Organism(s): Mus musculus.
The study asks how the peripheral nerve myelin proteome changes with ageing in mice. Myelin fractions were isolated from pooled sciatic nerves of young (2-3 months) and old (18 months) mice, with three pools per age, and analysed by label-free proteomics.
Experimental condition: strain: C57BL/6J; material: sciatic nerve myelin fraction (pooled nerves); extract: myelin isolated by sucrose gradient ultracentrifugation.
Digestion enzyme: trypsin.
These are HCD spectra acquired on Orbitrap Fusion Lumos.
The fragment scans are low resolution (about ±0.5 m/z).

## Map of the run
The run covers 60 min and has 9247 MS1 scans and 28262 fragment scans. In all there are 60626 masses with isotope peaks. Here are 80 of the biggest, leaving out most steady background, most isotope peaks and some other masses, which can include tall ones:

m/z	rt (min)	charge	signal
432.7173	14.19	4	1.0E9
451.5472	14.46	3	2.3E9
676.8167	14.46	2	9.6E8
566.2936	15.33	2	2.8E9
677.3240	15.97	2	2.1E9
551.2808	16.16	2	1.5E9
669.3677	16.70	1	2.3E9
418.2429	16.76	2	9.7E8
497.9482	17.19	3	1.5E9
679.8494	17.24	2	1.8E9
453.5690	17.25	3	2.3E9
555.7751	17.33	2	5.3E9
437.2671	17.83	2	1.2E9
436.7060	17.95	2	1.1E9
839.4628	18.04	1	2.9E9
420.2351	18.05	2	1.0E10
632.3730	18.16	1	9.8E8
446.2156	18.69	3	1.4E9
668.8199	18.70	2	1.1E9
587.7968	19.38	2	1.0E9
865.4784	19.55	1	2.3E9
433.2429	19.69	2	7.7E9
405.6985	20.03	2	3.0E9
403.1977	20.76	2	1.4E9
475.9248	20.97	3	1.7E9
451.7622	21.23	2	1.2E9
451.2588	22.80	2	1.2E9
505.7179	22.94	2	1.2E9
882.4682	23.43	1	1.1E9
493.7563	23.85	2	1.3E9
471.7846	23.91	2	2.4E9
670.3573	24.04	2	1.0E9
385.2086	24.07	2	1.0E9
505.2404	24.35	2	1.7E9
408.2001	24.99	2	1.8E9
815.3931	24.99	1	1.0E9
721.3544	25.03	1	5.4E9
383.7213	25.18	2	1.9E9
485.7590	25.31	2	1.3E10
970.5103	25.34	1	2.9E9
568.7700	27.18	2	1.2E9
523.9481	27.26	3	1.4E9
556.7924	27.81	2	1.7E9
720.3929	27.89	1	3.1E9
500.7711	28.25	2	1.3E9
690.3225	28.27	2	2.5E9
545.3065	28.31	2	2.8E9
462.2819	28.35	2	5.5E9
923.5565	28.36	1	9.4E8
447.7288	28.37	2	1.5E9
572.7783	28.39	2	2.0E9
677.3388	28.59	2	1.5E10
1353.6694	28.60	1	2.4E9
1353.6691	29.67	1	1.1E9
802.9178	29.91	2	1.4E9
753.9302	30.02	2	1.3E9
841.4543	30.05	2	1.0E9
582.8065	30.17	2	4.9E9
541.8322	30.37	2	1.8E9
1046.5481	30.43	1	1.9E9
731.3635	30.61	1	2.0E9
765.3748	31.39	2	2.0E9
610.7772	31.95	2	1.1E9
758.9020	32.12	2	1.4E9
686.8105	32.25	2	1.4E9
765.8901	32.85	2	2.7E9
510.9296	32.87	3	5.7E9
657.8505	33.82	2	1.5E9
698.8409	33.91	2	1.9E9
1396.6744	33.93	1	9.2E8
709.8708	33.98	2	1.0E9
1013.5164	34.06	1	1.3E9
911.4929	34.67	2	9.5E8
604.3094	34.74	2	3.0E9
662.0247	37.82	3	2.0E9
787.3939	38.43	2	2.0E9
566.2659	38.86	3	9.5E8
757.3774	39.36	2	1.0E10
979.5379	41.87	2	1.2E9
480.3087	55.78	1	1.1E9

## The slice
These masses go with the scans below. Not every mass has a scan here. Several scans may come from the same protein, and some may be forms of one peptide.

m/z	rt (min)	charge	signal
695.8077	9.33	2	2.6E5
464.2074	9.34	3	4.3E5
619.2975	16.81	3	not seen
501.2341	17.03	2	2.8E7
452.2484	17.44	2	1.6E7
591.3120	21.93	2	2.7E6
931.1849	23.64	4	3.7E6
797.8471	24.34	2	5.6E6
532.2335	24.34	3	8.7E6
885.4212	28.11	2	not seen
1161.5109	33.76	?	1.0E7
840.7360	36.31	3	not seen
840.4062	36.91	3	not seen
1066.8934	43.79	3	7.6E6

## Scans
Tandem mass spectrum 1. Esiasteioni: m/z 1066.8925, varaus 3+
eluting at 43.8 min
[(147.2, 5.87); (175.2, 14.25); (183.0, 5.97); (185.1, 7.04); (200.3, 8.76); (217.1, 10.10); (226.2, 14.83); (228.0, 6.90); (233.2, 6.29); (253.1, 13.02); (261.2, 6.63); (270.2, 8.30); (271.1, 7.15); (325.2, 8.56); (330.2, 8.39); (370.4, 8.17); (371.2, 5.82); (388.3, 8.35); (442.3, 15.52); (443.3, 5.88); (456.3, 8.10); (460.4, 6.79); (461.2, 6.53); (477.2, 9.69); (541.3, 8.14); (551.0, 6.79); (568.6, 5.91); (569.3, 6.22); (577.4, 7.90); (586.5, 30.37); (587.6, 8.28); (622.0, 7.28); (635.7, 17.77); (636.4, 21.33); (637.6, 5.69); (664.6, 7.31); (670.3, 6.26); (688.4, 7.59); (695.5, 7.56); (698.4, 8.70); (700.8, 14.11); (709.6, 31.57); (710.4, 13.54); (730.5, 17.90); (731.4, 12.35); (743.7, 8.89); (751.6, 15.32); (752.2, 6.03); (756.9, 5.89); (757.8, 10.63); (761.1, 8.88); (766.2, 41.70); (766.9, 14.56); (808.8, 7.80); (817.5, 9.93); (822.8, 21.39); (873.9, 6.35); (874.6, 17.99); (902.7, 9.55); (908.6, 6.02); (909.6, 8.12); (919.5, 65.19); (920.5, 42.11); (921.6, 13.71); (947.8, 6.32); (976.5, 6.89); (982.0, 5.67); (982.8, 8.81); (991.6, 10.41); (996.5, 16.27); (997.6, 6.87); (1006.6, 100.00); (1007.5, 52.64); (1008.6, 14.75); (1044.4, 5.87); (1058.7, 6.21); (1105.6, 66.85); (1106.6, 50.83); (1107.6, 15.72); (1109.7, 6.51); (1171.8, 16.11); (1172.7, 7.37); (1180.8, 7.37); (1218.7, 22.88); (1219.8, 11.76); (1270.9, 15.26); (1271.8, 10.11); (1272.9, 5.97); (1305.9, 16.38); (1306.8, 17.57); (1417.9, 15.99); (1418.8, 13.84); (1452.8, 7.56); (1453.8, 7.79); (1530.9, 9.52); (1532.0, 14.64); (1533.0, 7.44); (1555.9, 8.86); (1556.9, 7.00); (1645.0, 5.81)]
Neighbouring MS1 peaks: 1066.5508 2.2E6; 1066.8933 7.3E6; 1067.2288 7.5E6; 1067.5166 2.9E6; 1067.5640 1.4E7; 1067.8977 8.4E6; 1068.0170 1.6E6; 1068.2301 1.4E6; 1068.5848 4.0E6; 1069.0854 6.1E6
Possible peptides:
1. LRPLSYPQTDVFLICFSLVSPASFENVR - high
Matched peaks: 175.2 y1, 270.2 b2, 370.4 y3-H2O, 388.3 y3, 460.4 y8++, 586.5 b10++, 664.6 y5, 709.6 b12++, 730.5 b6, 751.6 y6, 766.2 b13++, 822.8 b14++, 919.5 y8, 920.5 y8 iso1, 947.8 b16++, 1006.6 y9, 1007.5 y9 iso1, 1105.6 y10, 1106.6 y10 iso1, 1171.8 b10, 1172.7 b10 iso1, 1218.7 y11, 1219.8 y11 iso1, 1270.9 b11, 1271.8 b11 iso1, 1305.9 y12, 1417.9 b12, 1418.8 b12 iso1, 1452.8 y13, 1453.8 y13 iso1, 1530.9 b13, 1555.9 y14, 1556.9 y14 iso1

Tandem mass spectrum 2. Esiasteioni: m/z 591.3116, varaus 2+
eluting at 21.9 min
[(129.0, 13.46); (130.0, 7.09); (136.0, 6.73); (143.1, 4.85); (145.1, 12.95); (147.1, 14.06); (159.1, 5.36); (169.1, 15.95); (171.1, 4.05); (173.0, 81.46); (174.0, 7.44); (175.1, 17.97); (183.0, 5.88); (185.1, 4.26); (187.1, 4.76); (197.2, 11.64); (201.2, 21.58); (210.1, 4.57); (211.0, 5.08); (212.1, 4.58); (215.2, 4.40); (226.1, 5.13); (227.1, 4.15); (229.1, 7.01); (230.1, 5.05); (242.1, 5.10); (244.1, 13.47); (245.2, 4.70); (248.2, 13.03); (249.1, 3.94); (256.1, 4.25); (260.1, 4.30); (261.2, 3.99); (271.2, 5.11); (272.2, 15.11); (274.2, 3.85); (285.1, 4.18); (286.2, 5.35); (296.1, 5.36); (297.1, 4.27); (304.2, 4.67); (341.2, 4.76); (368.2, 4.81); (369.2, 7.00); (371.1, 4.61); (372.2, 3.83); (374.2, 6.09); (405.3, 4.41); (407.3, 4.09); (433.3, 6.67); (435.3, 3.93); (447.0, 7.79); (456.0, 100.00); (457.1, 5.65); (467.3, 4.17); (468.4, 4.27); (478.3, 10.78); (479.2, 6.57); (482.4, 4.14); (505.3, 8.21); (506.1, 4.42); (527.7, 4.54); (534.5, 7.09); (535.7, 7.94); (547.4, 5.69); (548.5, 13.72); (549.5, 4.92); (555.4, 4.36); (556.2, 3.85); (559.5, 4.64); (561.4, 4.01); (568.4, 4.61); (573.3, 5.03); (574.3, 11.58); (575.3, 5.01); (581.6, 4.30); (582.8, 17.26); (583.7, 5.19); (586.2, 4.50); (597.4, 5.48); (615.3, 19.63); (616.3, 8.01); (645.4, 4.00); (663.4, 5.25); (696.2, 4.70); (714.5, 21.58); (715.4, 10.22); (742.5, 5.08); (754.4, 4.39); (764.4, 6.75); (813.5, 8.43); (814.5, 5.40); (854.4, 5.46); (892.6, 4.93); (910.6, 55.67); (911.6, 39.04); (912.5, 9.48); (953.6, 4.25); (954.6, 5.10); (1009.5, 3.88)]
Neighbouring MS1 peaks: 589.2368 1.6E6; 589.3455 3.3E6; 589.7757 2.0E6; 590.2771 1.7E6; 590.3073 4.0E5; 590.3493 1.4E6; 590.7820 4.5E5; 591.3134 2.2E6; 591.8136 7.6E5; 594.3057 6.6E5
Possible peptides:
1. [+43.0058]-EVPVVHTETK - fairly high
Matched peaks: 129.0 y1-H2O, 145.1 a1, 147.1 y1, 173.0 b1, 244.1 a2, 248.2 y2, 272.2 b2, 341.2 a3, 369.2 b3, 456.0 y8++, 478.3 y4, 505.3 y9++, 597.4 y5-H2O, 615.3 y5, 616.3 y5 iso1, 714.5 y6, 715.4 y6 iso1, 813.5 y7, 814.5 y7 iso1, 892.6 y8-H2O, 910.6 y8, 911.6 y8 iso1

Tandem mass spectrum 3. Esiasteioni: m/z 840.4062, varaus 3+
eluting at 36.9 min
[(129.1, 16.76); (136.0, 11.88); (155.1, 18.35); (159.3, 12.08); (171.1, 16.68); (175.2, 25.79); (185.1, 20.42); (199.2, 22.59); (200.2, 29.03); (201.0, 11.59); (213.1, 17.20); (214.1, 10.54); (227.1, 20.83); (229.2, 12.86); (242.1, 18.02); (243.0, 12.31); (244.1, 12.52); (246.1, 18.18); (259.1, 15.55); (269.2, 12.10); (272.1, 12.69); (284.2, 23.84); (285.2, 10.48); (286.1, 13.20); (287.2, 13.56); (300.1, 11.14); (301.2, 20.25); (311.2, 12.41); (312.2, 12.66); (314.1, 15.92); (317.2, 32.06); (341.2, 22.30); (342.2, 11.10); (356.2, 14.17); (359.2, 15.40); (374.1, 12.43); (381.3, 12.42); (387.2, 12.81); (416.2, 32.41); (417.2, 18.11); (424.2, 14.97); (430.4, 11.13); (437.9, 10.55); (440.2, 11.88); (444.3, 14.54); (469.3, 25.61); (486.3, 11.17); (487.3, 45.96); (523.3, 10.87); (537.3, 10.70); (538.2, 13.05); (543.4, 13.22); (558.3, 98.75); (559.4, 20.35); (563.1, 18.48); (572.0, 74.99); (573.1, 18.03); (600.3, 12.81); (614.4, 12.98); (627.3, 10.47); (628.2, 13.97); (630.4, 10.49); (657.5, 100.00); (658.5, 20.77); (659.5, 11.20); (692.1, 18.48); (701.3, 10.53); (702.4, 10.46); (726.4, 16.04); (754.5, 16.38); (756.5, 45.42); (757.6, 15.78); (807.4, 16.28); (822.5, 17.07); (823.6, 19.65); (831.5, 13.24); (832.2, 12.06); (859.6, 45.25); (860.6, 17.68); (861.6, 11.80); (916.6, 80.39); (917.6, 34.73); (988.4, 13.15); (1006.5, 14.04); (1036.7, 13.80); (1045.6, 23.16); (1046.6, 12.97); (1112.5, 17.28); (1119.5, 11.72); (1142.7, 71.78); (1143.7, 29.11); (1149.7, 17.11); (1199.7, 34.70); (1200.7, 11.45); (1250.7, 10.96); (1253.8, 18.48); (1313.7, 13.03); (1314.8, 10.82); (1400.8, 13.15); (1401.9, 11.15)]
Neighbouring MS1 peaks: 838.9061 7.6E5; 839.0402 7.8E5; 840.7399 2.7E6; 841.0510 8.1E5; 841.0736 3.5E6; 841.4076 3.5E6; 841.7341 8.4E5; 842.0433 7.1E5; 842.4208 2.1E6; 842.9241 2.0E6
Possible peptides:
1. GAASSTDSLDTLSNGPEGCVVAAVAAR - high
Matched peaks: 129.1 b2, 159.3 y3++, 175.2 y1, 200.2 b3, 246.1 y2, 269.2 b4-H2O, 287.2 b4, 317.2 y3, 356.2 b5-H2O, 374.1 b5, 416.2 y4, 469.3 y5-H2O, 487.3 y5, 558.3 y6, 559.4 y6 iso1, 572.0 y12++, 600.3 y13++, 657.5 y7, 658.5 y7 iso1, 756.5 y8, 859.6 y9, 860.6 y9 iso1, 916.6 y10, 917.6 y10 iso1, 1006.5 b11, 1045.6 y11, 1046.6 y11 iso1, 1119.5 b12, 1142.7 y12, 1143.7 y12 iso1, 1199.7 y13, 1200.7 y13 iso1, 1313.7 y14, 1314.8 y14 iso1, 1400.8 y15, 1401.9 y15 iso1

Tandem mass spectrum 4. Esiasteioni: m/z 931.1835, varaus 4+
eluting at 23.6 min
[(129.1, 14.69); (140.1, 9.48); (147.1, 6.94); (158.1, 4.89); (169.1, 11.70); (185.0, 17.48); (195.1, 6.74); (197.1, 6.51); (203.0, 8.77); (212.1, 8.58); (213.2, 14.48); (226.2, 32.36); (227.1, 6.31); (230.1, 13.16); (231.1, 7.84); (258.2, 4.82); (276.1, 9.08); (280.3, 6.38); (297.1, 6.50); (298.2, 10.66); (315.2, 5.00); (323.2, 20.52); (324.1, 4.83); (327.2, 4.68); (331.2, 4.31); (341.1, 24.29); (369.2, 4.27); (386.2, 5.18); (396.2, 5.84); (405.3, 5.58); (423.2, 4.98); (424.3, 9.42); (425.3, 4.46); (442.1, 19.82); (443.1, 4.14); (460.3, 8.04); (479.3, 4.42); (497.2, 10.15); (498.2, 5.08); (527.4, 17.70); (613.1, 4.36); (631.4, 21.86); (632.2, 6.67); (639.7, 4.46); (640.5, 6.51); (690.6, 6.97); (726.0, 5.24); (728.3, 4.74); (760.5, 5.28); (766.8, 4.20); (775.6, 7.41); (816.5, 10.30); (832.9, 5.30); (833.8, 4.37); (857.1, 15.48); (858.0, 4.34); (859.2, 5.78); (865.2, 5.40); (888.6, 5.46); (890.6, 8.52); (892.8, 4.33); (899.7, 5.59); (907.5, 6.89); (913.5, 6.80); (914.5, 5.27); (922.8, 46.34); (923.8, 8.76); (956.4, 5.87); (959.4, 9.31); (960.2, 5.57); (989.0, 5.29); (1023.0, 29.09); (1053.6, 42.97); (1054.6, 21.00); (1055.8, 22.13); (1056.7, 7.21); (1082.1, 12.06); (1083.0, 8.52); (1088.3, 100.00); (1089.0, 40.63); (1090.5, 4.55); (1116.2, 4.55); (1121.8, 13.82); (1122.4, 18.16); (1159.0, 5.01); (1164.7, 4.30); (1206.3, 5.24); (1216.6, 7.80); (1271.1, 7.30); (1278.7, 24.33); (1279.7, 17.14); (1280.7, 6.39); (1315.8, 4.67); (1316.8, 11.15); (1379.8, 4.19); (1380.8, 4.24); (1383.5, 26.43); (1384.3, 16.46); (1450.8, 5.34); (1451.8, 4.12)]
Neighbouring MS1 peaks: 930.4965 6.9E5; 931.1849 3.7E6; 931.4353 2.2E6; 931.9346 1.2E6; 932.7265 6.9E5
Possible peptides:
1. ETQTPVTAQPKEDEEEEDDVATPKPPVEPEEEK via the M+1 peak - fairly high
Matched peaks: 129.1 y1-H2O, 147.1 y1, 203.0 a2 or y3++, 213.2 b2-H2O, 258.2 y2-H2O, 276.1 y2, 331.2 a3, 341.1 b3-H2O, 405.3 y3, 442.1 b4-H2O, 443.1 b4-H2O iso1, 460.3 b4, 527.4 y9++ or b10++, 631.4 y5, 632.2 y5 iso1, 760.5 y6, 890.6 y16++, 922.8 y24+++ or b25+++, 1023.0 y27+++, 1053.6 y9 or b10, 1055.8 y28+++, 1088.3 y29+++, 1121.8 y30+++, 1206.3 y21++, 1278.7 y11, 1279.7 y11 iso1, 1379.8 y12, 1380.8 y12 iso1, 1383.5 y24++ or b25++, 1450.8 y13, 1451.8 y13 iso1

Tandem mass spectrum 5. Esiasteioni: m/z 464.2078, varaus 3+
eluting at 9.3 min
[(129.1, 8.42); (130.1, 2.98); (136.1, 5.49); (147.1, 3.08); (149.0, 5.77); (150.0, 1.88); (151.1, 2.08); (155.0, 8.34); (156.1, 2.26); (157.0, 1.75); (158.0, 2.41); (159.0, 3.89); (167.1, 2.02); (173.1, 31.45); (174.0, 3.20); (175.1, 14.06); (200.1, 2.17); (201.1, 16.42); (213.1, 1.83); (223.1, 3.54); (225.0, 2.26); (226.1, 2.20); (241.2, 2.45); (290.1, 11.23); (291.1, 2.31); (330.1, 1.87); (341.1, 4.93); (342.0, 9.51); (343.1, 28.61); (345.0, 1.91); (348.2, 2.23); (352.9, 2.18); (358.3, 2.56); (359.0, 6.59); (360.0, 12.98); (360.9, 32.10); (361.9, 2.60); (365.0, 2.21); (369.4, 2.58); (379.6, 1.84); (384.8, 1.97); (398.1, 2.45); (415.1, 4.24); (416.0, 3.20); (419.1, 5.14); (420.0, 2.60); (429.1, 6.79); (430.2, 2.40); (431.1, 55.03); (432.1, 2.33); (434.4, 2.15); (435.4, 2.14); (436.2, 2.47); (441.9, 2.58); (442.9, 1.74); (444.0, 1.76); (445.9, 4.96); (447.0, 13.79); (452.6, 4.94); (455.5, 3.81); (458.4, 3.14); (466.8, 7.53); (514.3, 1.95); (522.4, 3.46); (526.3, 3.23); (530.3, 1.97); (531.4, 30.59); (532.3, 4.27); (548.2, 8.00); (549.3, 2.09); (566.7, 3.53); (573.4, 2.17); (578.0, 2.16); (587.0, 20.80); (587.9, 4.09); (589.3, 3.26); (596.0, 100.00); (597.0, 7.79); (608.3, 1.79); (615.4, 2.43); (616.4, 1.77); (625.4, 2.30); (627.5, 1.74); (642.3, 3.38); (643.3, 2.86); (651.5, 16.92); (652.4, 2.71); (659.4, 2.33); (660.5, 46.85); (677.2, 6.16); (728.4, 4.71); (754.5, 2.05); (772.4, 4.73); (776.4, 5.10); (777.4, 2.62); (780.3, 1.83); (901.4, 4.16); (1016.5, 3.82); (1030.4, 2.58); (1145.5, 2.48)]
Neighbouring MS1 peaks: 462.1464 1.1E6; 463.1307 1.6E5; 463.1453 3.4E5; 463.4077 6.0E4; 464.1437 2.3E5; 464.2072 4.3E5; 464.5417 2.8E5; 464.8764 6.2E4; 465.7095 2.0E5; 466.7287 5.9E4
Possible peptides:
1. AEEERVEEEDR - high
Matched peaks: 158.0 y1-NH3, 173.1 a2, 175.1 y1, 201.1 b2, 290.1 y2, 330.1 b3, 419.1 y3, 466.8 y7++, 531.4 y8++, 548.2 y4, 549.3 y4 iso1, 587.0 y9-H2O++, 596.0 y9++, 615.4 b5, 651.5 y10-H2O++, 660.5 y10++, 677.2 y5, 776.4 y6, 777.4 y6 iso1

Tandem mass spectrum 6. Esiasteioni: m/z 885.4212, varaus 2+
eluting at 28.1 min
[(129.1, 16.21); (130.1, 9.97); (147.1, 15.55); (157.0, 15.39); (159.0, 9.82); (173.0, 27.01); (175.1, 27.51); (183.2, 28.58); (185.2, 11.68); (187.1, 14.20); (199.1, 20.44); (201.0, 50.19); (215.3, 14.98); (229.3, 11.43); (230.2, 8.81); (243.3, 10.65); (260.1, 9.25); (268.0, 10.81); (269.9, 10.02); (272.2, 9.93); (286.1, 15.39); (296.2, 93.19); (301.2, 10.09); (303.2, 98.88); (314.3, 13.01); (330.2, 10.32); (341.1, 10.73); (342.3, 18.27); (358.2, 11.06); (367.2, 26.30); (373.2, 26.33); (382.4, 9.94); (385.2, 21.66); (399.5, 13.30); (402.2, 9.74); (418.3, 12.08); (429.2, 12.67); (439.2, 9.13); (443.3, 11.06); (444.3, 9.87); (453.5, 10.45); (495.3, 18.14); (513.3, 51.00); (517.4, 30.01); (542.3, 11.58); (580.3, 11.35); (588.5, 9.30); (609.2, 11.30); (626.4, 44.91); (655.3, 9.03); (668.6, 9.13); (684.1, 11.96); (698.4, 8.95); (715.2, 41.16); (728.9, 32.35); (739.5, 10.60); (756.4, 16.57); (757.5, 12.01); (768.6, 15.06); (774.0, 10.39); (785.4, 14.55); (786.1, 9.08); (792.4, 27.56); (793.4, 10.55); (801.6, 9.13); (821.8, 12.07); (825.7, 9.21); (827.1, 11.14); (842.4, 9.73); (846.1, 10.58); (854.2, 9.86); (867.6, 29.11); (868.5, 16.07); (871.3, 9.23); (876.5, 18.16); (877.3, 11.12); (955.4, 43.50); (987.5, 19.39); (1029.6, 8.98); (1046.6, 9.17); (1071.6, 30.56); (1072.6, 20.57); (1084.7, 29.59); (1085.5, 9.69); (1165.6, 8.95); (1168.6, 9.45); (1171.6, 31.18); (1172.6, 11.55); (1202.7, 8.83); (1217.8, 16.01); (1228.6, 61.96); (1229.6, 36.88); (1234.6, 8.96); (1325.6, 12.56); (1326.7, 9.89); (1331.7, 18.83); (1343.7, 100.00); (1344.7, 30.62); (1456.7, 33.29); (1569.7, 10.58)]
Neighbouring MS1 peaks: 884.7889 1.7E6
Possible peptides:
1. VTLLDGSEYGCDVDKR - high
Matched peaks: 173.0 a2, 175.1 y1, 183.2 b2-H2O, 201.0 b2, 296.2 b3-H2O, 303.2 y2, 314.3 b3, 418.3 y3, 517.4 y4, 542.3 b5, 728.9 y13++, 785.4 y14++, 792.4 y7, 793.4 y7 iso1, 876.5 precursor-H2O++, 955.4 y8, 1084.7 y9, 1085.5 y9 iso1, 1171.6 y10, 1172.6 y10 iso1, 1228.6 y11, 1229.6 y11 iso1, 1325.6 y12-H2O, 1326.7 y12-H2O iso1, 1343.7 y12, 1344.7 y12 iso1, 1456.7 y13, 1569.7 y14

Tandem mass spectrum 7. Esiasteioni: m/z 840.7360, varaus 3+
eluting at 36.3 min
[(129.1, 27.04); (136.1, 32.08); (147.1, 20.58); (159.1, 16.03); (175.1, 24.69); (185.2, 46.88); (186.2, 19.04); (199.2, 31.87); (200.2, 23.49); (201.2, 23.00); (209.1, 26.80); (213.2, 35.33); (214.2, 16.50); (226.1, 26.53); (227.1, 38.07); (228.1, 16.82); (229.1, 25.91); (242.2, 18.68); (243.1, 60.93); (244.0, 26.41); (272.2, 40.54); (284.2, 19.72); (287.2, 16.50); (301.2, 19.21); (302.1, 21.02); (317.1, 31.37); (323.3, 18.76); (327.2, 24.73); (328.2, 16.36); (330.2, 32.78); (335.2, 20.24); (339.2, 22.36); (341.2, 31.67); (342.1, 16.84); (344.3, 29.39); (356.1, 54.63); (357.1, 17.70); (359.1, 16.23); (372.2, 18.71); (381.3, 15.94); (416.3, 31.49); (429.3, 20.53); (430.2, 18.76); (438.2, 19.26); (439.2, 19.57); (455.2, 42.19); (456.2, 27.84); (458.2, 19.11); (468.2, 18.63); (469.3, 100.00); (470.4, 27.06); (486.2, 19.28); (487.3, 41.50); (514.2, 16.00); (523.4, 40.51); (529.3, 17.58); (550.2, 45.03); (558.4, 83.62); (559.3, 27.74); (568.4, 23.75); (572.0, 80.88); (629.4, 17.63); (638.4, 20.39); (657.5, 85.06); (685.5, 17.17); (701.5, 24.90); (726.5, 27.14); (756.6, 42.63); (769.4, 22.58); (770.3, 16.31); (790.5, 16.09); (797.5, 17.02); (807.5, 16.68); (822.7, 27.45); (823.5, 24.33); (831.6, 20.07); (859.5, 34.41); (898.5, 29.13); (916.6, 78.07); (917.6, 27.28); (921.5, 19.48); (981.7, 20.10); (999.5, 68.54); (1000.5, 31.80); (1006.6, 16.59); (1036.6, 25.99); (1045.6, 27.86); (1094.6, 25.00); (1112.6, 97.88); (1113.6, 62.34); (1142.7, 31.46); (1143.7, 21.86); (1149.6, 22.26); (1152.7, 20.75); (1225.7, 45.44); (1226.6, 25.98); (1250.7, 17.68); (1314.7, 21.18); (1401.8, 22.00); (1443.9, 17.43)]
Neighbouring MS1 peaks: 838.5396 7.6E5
Against scan 3, the neutral mass is about 0.99 Da heavier. Shared peaks include that scan's y6, y7, y8, y9, y10, y11, y12 and y12++.
Possible peptides:
1. GAASSTDSLDTLSN[+0.9840]GPEGCVVAAVAAR - fairly high
Matched peaks: 129.1 b2, 175.1 y1, 229.1 y2-NH3, 287.2 b4, 317.1 y3, 416.3 y4, 469.3 y5-H2O, 487.3 y5, 523.4 y11++, 558.4 y6, 559.3 y6 iso1, 572.0 y12++, 657.5 y7, 701.5 y15++, 756.6 y8, 790.5 b9, 831.6 b18++, 859.5 y9, 916.6 y10, 917.6 y10 iso1, 1006.6 b11, 1045.6 y11, 1142.7 y12, 1143.7 y12 iso1, 1314.7 y14, 1401.8 y15

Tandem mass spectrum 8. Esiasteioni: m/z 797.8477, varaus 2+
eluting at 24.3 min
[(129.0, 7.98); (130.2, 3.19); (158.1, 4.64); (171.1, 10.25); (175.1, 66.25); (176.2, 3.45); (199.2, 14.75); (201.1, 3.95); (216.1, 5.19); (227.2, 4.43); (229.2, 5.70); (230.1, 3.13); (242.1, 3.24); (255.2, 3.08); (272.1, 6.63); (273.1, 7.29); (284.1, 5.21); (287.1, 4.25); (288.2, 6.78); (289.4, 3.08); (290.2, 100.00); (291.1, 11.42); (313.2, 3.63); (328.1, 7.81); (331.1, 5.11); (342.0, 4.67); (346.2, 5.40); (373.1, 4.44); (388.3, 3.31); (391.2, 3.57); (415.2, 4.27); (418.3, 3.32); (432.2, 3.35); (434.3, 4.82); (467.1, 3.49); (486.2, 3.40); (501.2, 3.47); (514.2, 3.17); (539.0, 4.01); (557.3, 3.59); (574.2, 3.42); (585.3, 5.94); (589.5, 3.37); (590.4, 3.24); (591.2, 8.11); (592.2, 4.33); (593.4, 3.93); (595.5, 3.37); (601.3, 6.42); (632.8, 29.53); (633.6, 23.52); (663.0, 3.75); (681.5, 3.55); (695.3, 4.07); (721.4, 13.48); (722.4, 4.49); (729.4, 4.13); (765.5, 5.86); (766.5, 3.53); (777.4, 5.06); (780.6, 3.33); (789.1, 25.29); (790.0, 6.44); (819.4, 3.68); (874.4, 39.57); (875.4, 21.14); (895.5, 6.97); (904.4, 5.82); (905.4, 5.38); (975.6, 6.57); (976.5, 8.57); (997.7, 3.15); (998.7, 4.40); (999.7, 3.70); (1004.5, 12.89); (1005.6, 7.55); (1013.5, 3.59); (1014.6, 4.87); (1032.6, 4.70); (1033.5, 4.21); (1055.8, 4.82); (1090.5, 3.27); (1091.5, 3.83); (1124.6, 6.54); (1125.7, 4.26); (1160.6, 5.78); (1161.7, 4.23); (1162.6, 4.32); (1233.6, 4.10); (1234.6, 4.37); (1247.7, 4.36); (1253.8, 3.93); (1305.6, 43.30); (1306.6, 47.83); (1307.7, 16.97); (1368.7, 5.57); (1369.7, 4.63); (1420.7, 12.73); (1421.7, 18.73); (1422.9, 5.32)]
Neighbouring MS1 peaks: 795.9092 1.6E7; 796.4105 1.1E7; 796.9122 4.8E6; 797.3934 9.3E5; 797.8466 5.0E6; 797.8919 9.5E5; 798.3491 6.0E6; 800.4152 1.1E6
Possible peptides:
1. AGSDSFRPGEWDDR - high
Matched peaks: 129.0 b2, 158.1 y1-NH3, 175.1 y1, 199.2 b3-NH3, 216.1 b3, 290.2 y2, 313.2 b4-H2O, 331.1 b4, 388.3 y3-NH3, 418.3 b5, 591.2 y4, 632.8 y10++, 721.4 b7, 722.4 b7 iso1, 777.4 y6, 789.1 precursor-H2O++, 874.4 y7, 976.5 a10, 1004.5 b10, 1005.6 b10 iso1, 1013.5 y8-NH3, 1160.6 y9-NH3, 1161.7 y9-NH3 iso1, 1305.6 b12, 1420.7 b13

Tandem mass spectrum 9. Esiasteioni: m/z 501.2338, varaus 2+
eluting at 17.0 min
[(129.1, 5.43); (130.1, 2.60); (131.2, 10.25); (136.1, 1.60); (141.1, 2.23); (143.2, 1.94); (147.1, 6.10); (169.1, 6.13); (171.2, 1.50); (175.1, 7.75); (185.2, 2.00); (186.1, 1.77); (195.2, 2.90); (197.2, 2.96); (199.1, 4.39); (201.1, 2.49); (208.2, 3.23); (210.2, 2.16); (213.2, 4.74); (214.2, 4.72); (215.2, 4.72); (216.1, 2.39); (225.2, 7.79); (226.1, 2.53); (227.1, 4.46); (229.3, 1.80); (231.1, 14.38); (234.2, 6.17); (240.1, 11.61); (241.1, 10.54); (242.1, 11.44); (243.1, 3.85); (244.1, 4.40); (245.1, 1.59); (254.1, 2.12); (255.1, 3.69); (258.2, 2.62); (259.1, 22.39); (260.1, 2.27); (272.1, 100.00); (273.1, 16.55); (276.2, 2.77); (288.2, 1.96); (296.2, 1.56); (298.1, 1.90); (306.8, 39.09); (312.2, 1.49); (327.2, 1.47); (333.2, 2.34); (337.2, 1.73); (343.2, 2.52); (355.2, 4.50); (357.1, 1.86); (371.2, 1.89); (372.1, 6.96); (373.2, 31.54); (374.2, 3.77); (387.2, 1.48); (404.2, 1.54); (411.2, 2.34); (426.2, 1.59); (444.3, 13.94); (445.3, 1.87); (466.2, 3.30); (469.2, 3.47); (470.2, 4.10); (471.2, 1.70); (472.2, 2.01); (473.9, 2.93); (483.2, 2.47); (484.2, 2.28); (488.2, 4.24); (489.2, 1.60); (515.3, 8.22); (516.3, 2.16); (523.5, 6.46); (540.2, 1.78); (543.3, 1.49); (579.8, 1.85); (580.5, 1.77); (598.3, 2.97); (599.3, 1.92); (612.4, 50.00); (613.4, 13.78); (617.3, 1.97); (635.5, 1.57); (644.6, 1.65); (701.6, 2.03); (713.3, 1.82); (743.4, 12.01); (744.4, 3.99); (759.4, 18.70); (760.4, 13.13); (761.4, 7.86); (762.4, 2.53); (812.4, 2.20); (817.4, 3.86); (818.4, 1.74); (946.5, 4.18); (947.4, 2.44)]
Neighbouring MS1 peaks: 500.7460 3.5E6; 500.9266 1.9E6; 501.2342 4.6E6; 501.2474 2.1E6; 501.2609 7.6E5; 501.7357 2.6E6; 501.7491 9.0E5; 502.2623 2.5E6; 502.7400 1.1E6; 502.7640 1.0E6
Possible peptides:
1. EEMPAAPEK - high
Matched peaks: 129.1 y1-H2O, 147.1 y1, 231.1 a2, 259.1 b2, 276.2 y2, 306.8 y6++, 372.1 b3-H2O, 373.2 y3, 374.2 y3 iso1, 444.3 y4, 445.3 y4 iso1, 469.2 b4-H2O, 515.3 y5, 516.3 y5 iso1, 612.4 y6, 613.4 y6 iso1, 743.4 y7, 744.4 y7 iso1

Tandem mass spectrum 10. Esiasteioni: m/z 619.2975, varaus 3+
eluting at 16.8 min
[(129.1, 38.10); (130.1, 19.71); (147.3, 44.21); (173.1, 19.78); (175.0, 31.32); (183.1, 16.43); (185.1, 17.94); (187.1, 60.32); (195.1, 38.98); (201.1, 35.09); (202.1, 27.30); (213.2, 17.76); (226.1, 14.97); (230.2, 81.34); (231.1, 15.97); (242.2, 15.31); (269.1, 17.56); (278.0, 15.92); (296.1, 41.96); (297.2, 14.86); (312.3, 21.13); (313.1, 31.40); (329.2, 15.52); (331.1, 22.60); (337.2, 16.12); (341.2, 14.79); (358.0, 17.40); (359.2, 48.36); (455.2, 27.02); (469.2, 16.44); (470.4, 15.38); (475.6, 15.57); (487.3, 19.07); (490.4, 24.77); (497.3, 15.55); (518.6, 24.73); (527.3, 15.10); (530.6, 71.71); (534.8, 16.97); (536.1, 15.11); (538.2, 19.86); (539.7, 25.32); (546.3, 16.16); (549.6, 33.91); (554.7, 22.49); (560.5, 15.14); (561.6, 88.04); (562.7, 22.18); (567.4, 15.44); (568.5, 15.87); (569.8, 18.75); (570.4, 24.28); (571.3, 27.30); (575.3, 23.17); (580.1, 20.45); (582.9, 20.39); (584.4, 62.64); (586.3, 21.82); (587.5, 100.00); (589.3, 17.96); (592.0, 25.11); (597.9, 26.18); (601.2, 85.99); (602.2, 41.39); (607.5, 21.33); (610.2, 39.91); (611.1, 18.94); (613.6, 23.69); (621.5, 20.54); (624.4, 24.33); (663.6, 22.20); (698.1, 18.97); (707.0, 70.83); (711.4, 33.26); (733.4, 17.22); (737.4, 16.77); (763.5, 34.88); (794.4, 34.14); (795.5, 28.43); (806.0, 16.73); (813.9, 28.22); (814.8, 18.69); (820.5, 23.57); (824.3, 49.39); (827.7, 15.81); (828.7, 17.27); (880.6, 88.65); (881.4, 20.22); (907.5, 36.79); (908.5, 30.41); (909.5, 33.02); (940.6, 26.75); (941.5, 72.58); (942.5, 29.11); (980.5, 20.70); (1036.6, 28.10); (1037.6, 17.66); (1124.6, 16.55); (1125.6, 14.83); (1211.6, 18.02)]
Possible peptides:
1. TQTISNSGSAN[+0.9840]GIHQPDK - fairly high
Matched peaks: 129.1 y1-H2O, 147.3 y1, 230.2 b2, 331.1 b3, 341.2 y3-H2O, 359.2 y3, 455.2 y8++, 469.2 y4-H2O, 487.3 y4, 560.5 b12++, 613.6 precursor-H2O+++, 624.4 y5, 663.6 y13++, 707.0 y14++, 737.4 y6, 763.5 y15++, 794.4 y7, 813.9 y16++, 909.5 y8, 980.5 y9, 1124.6 y11, 1125.6 y11 iso1, 1211.6 y12

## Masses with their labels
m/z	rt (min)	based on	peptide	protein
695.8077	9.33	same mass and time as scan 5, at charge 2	AEEERVEEEDR	Epb41l3
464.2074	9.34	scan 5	AEEERVEEEDR	Epb41l3
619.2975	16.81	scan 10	TQTISNSGSAN[+0.9840]GIHQPDK	Clip2
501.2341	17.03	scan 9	EEMPAAPEK	Nefh
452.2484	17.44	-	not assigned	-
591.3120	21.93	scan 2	[+43.0058]-EVPVVHTETK	Epb41l3
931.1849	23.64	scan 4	ETQTPVTAQPKEDEEEEDDVATPKPPVEPEEEK via the M+1 peak	Dync1i2
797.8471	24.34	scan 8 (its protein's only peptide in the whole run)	AGSDSFRPGEWDDR	Tmbim1 (rests on one peptide)
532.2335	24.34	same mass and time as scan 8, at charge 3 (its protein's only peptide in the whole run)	AGSDSFRPGEWDDR	Tmbim1 (rests on one peptide)
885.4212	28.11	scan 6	VTLLDGSEYGCDVDKR	Epb41l3
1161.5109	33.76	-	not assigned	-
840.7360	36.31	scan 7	GAASSTDSLDTLSN[+0.9840]GPEGCVVAAVAAR	Nefh
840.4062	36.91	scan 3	GAASSTDSLDTLSNGPEGCVVAAVAAR	Nefh
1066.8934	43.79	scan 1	LRPLSYPQTDVFLICFSLVSPASFENVR	Rac1 (or a close relative)

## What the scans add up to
- Scans 2, 5 and 6: 3 peptides of Band 4.1-like protein 3 (Epb41l3, Q9WV92). These scans cover residues 122-137, 500-510 and 816-825 of its 929 residues.
- Scans 3, 7 and 9: 2 peptides of Neurofilament heavy polypeptide (Nefh, P19246). These scans cover residues 67-93 and 1012-1020 of its 1090 residues.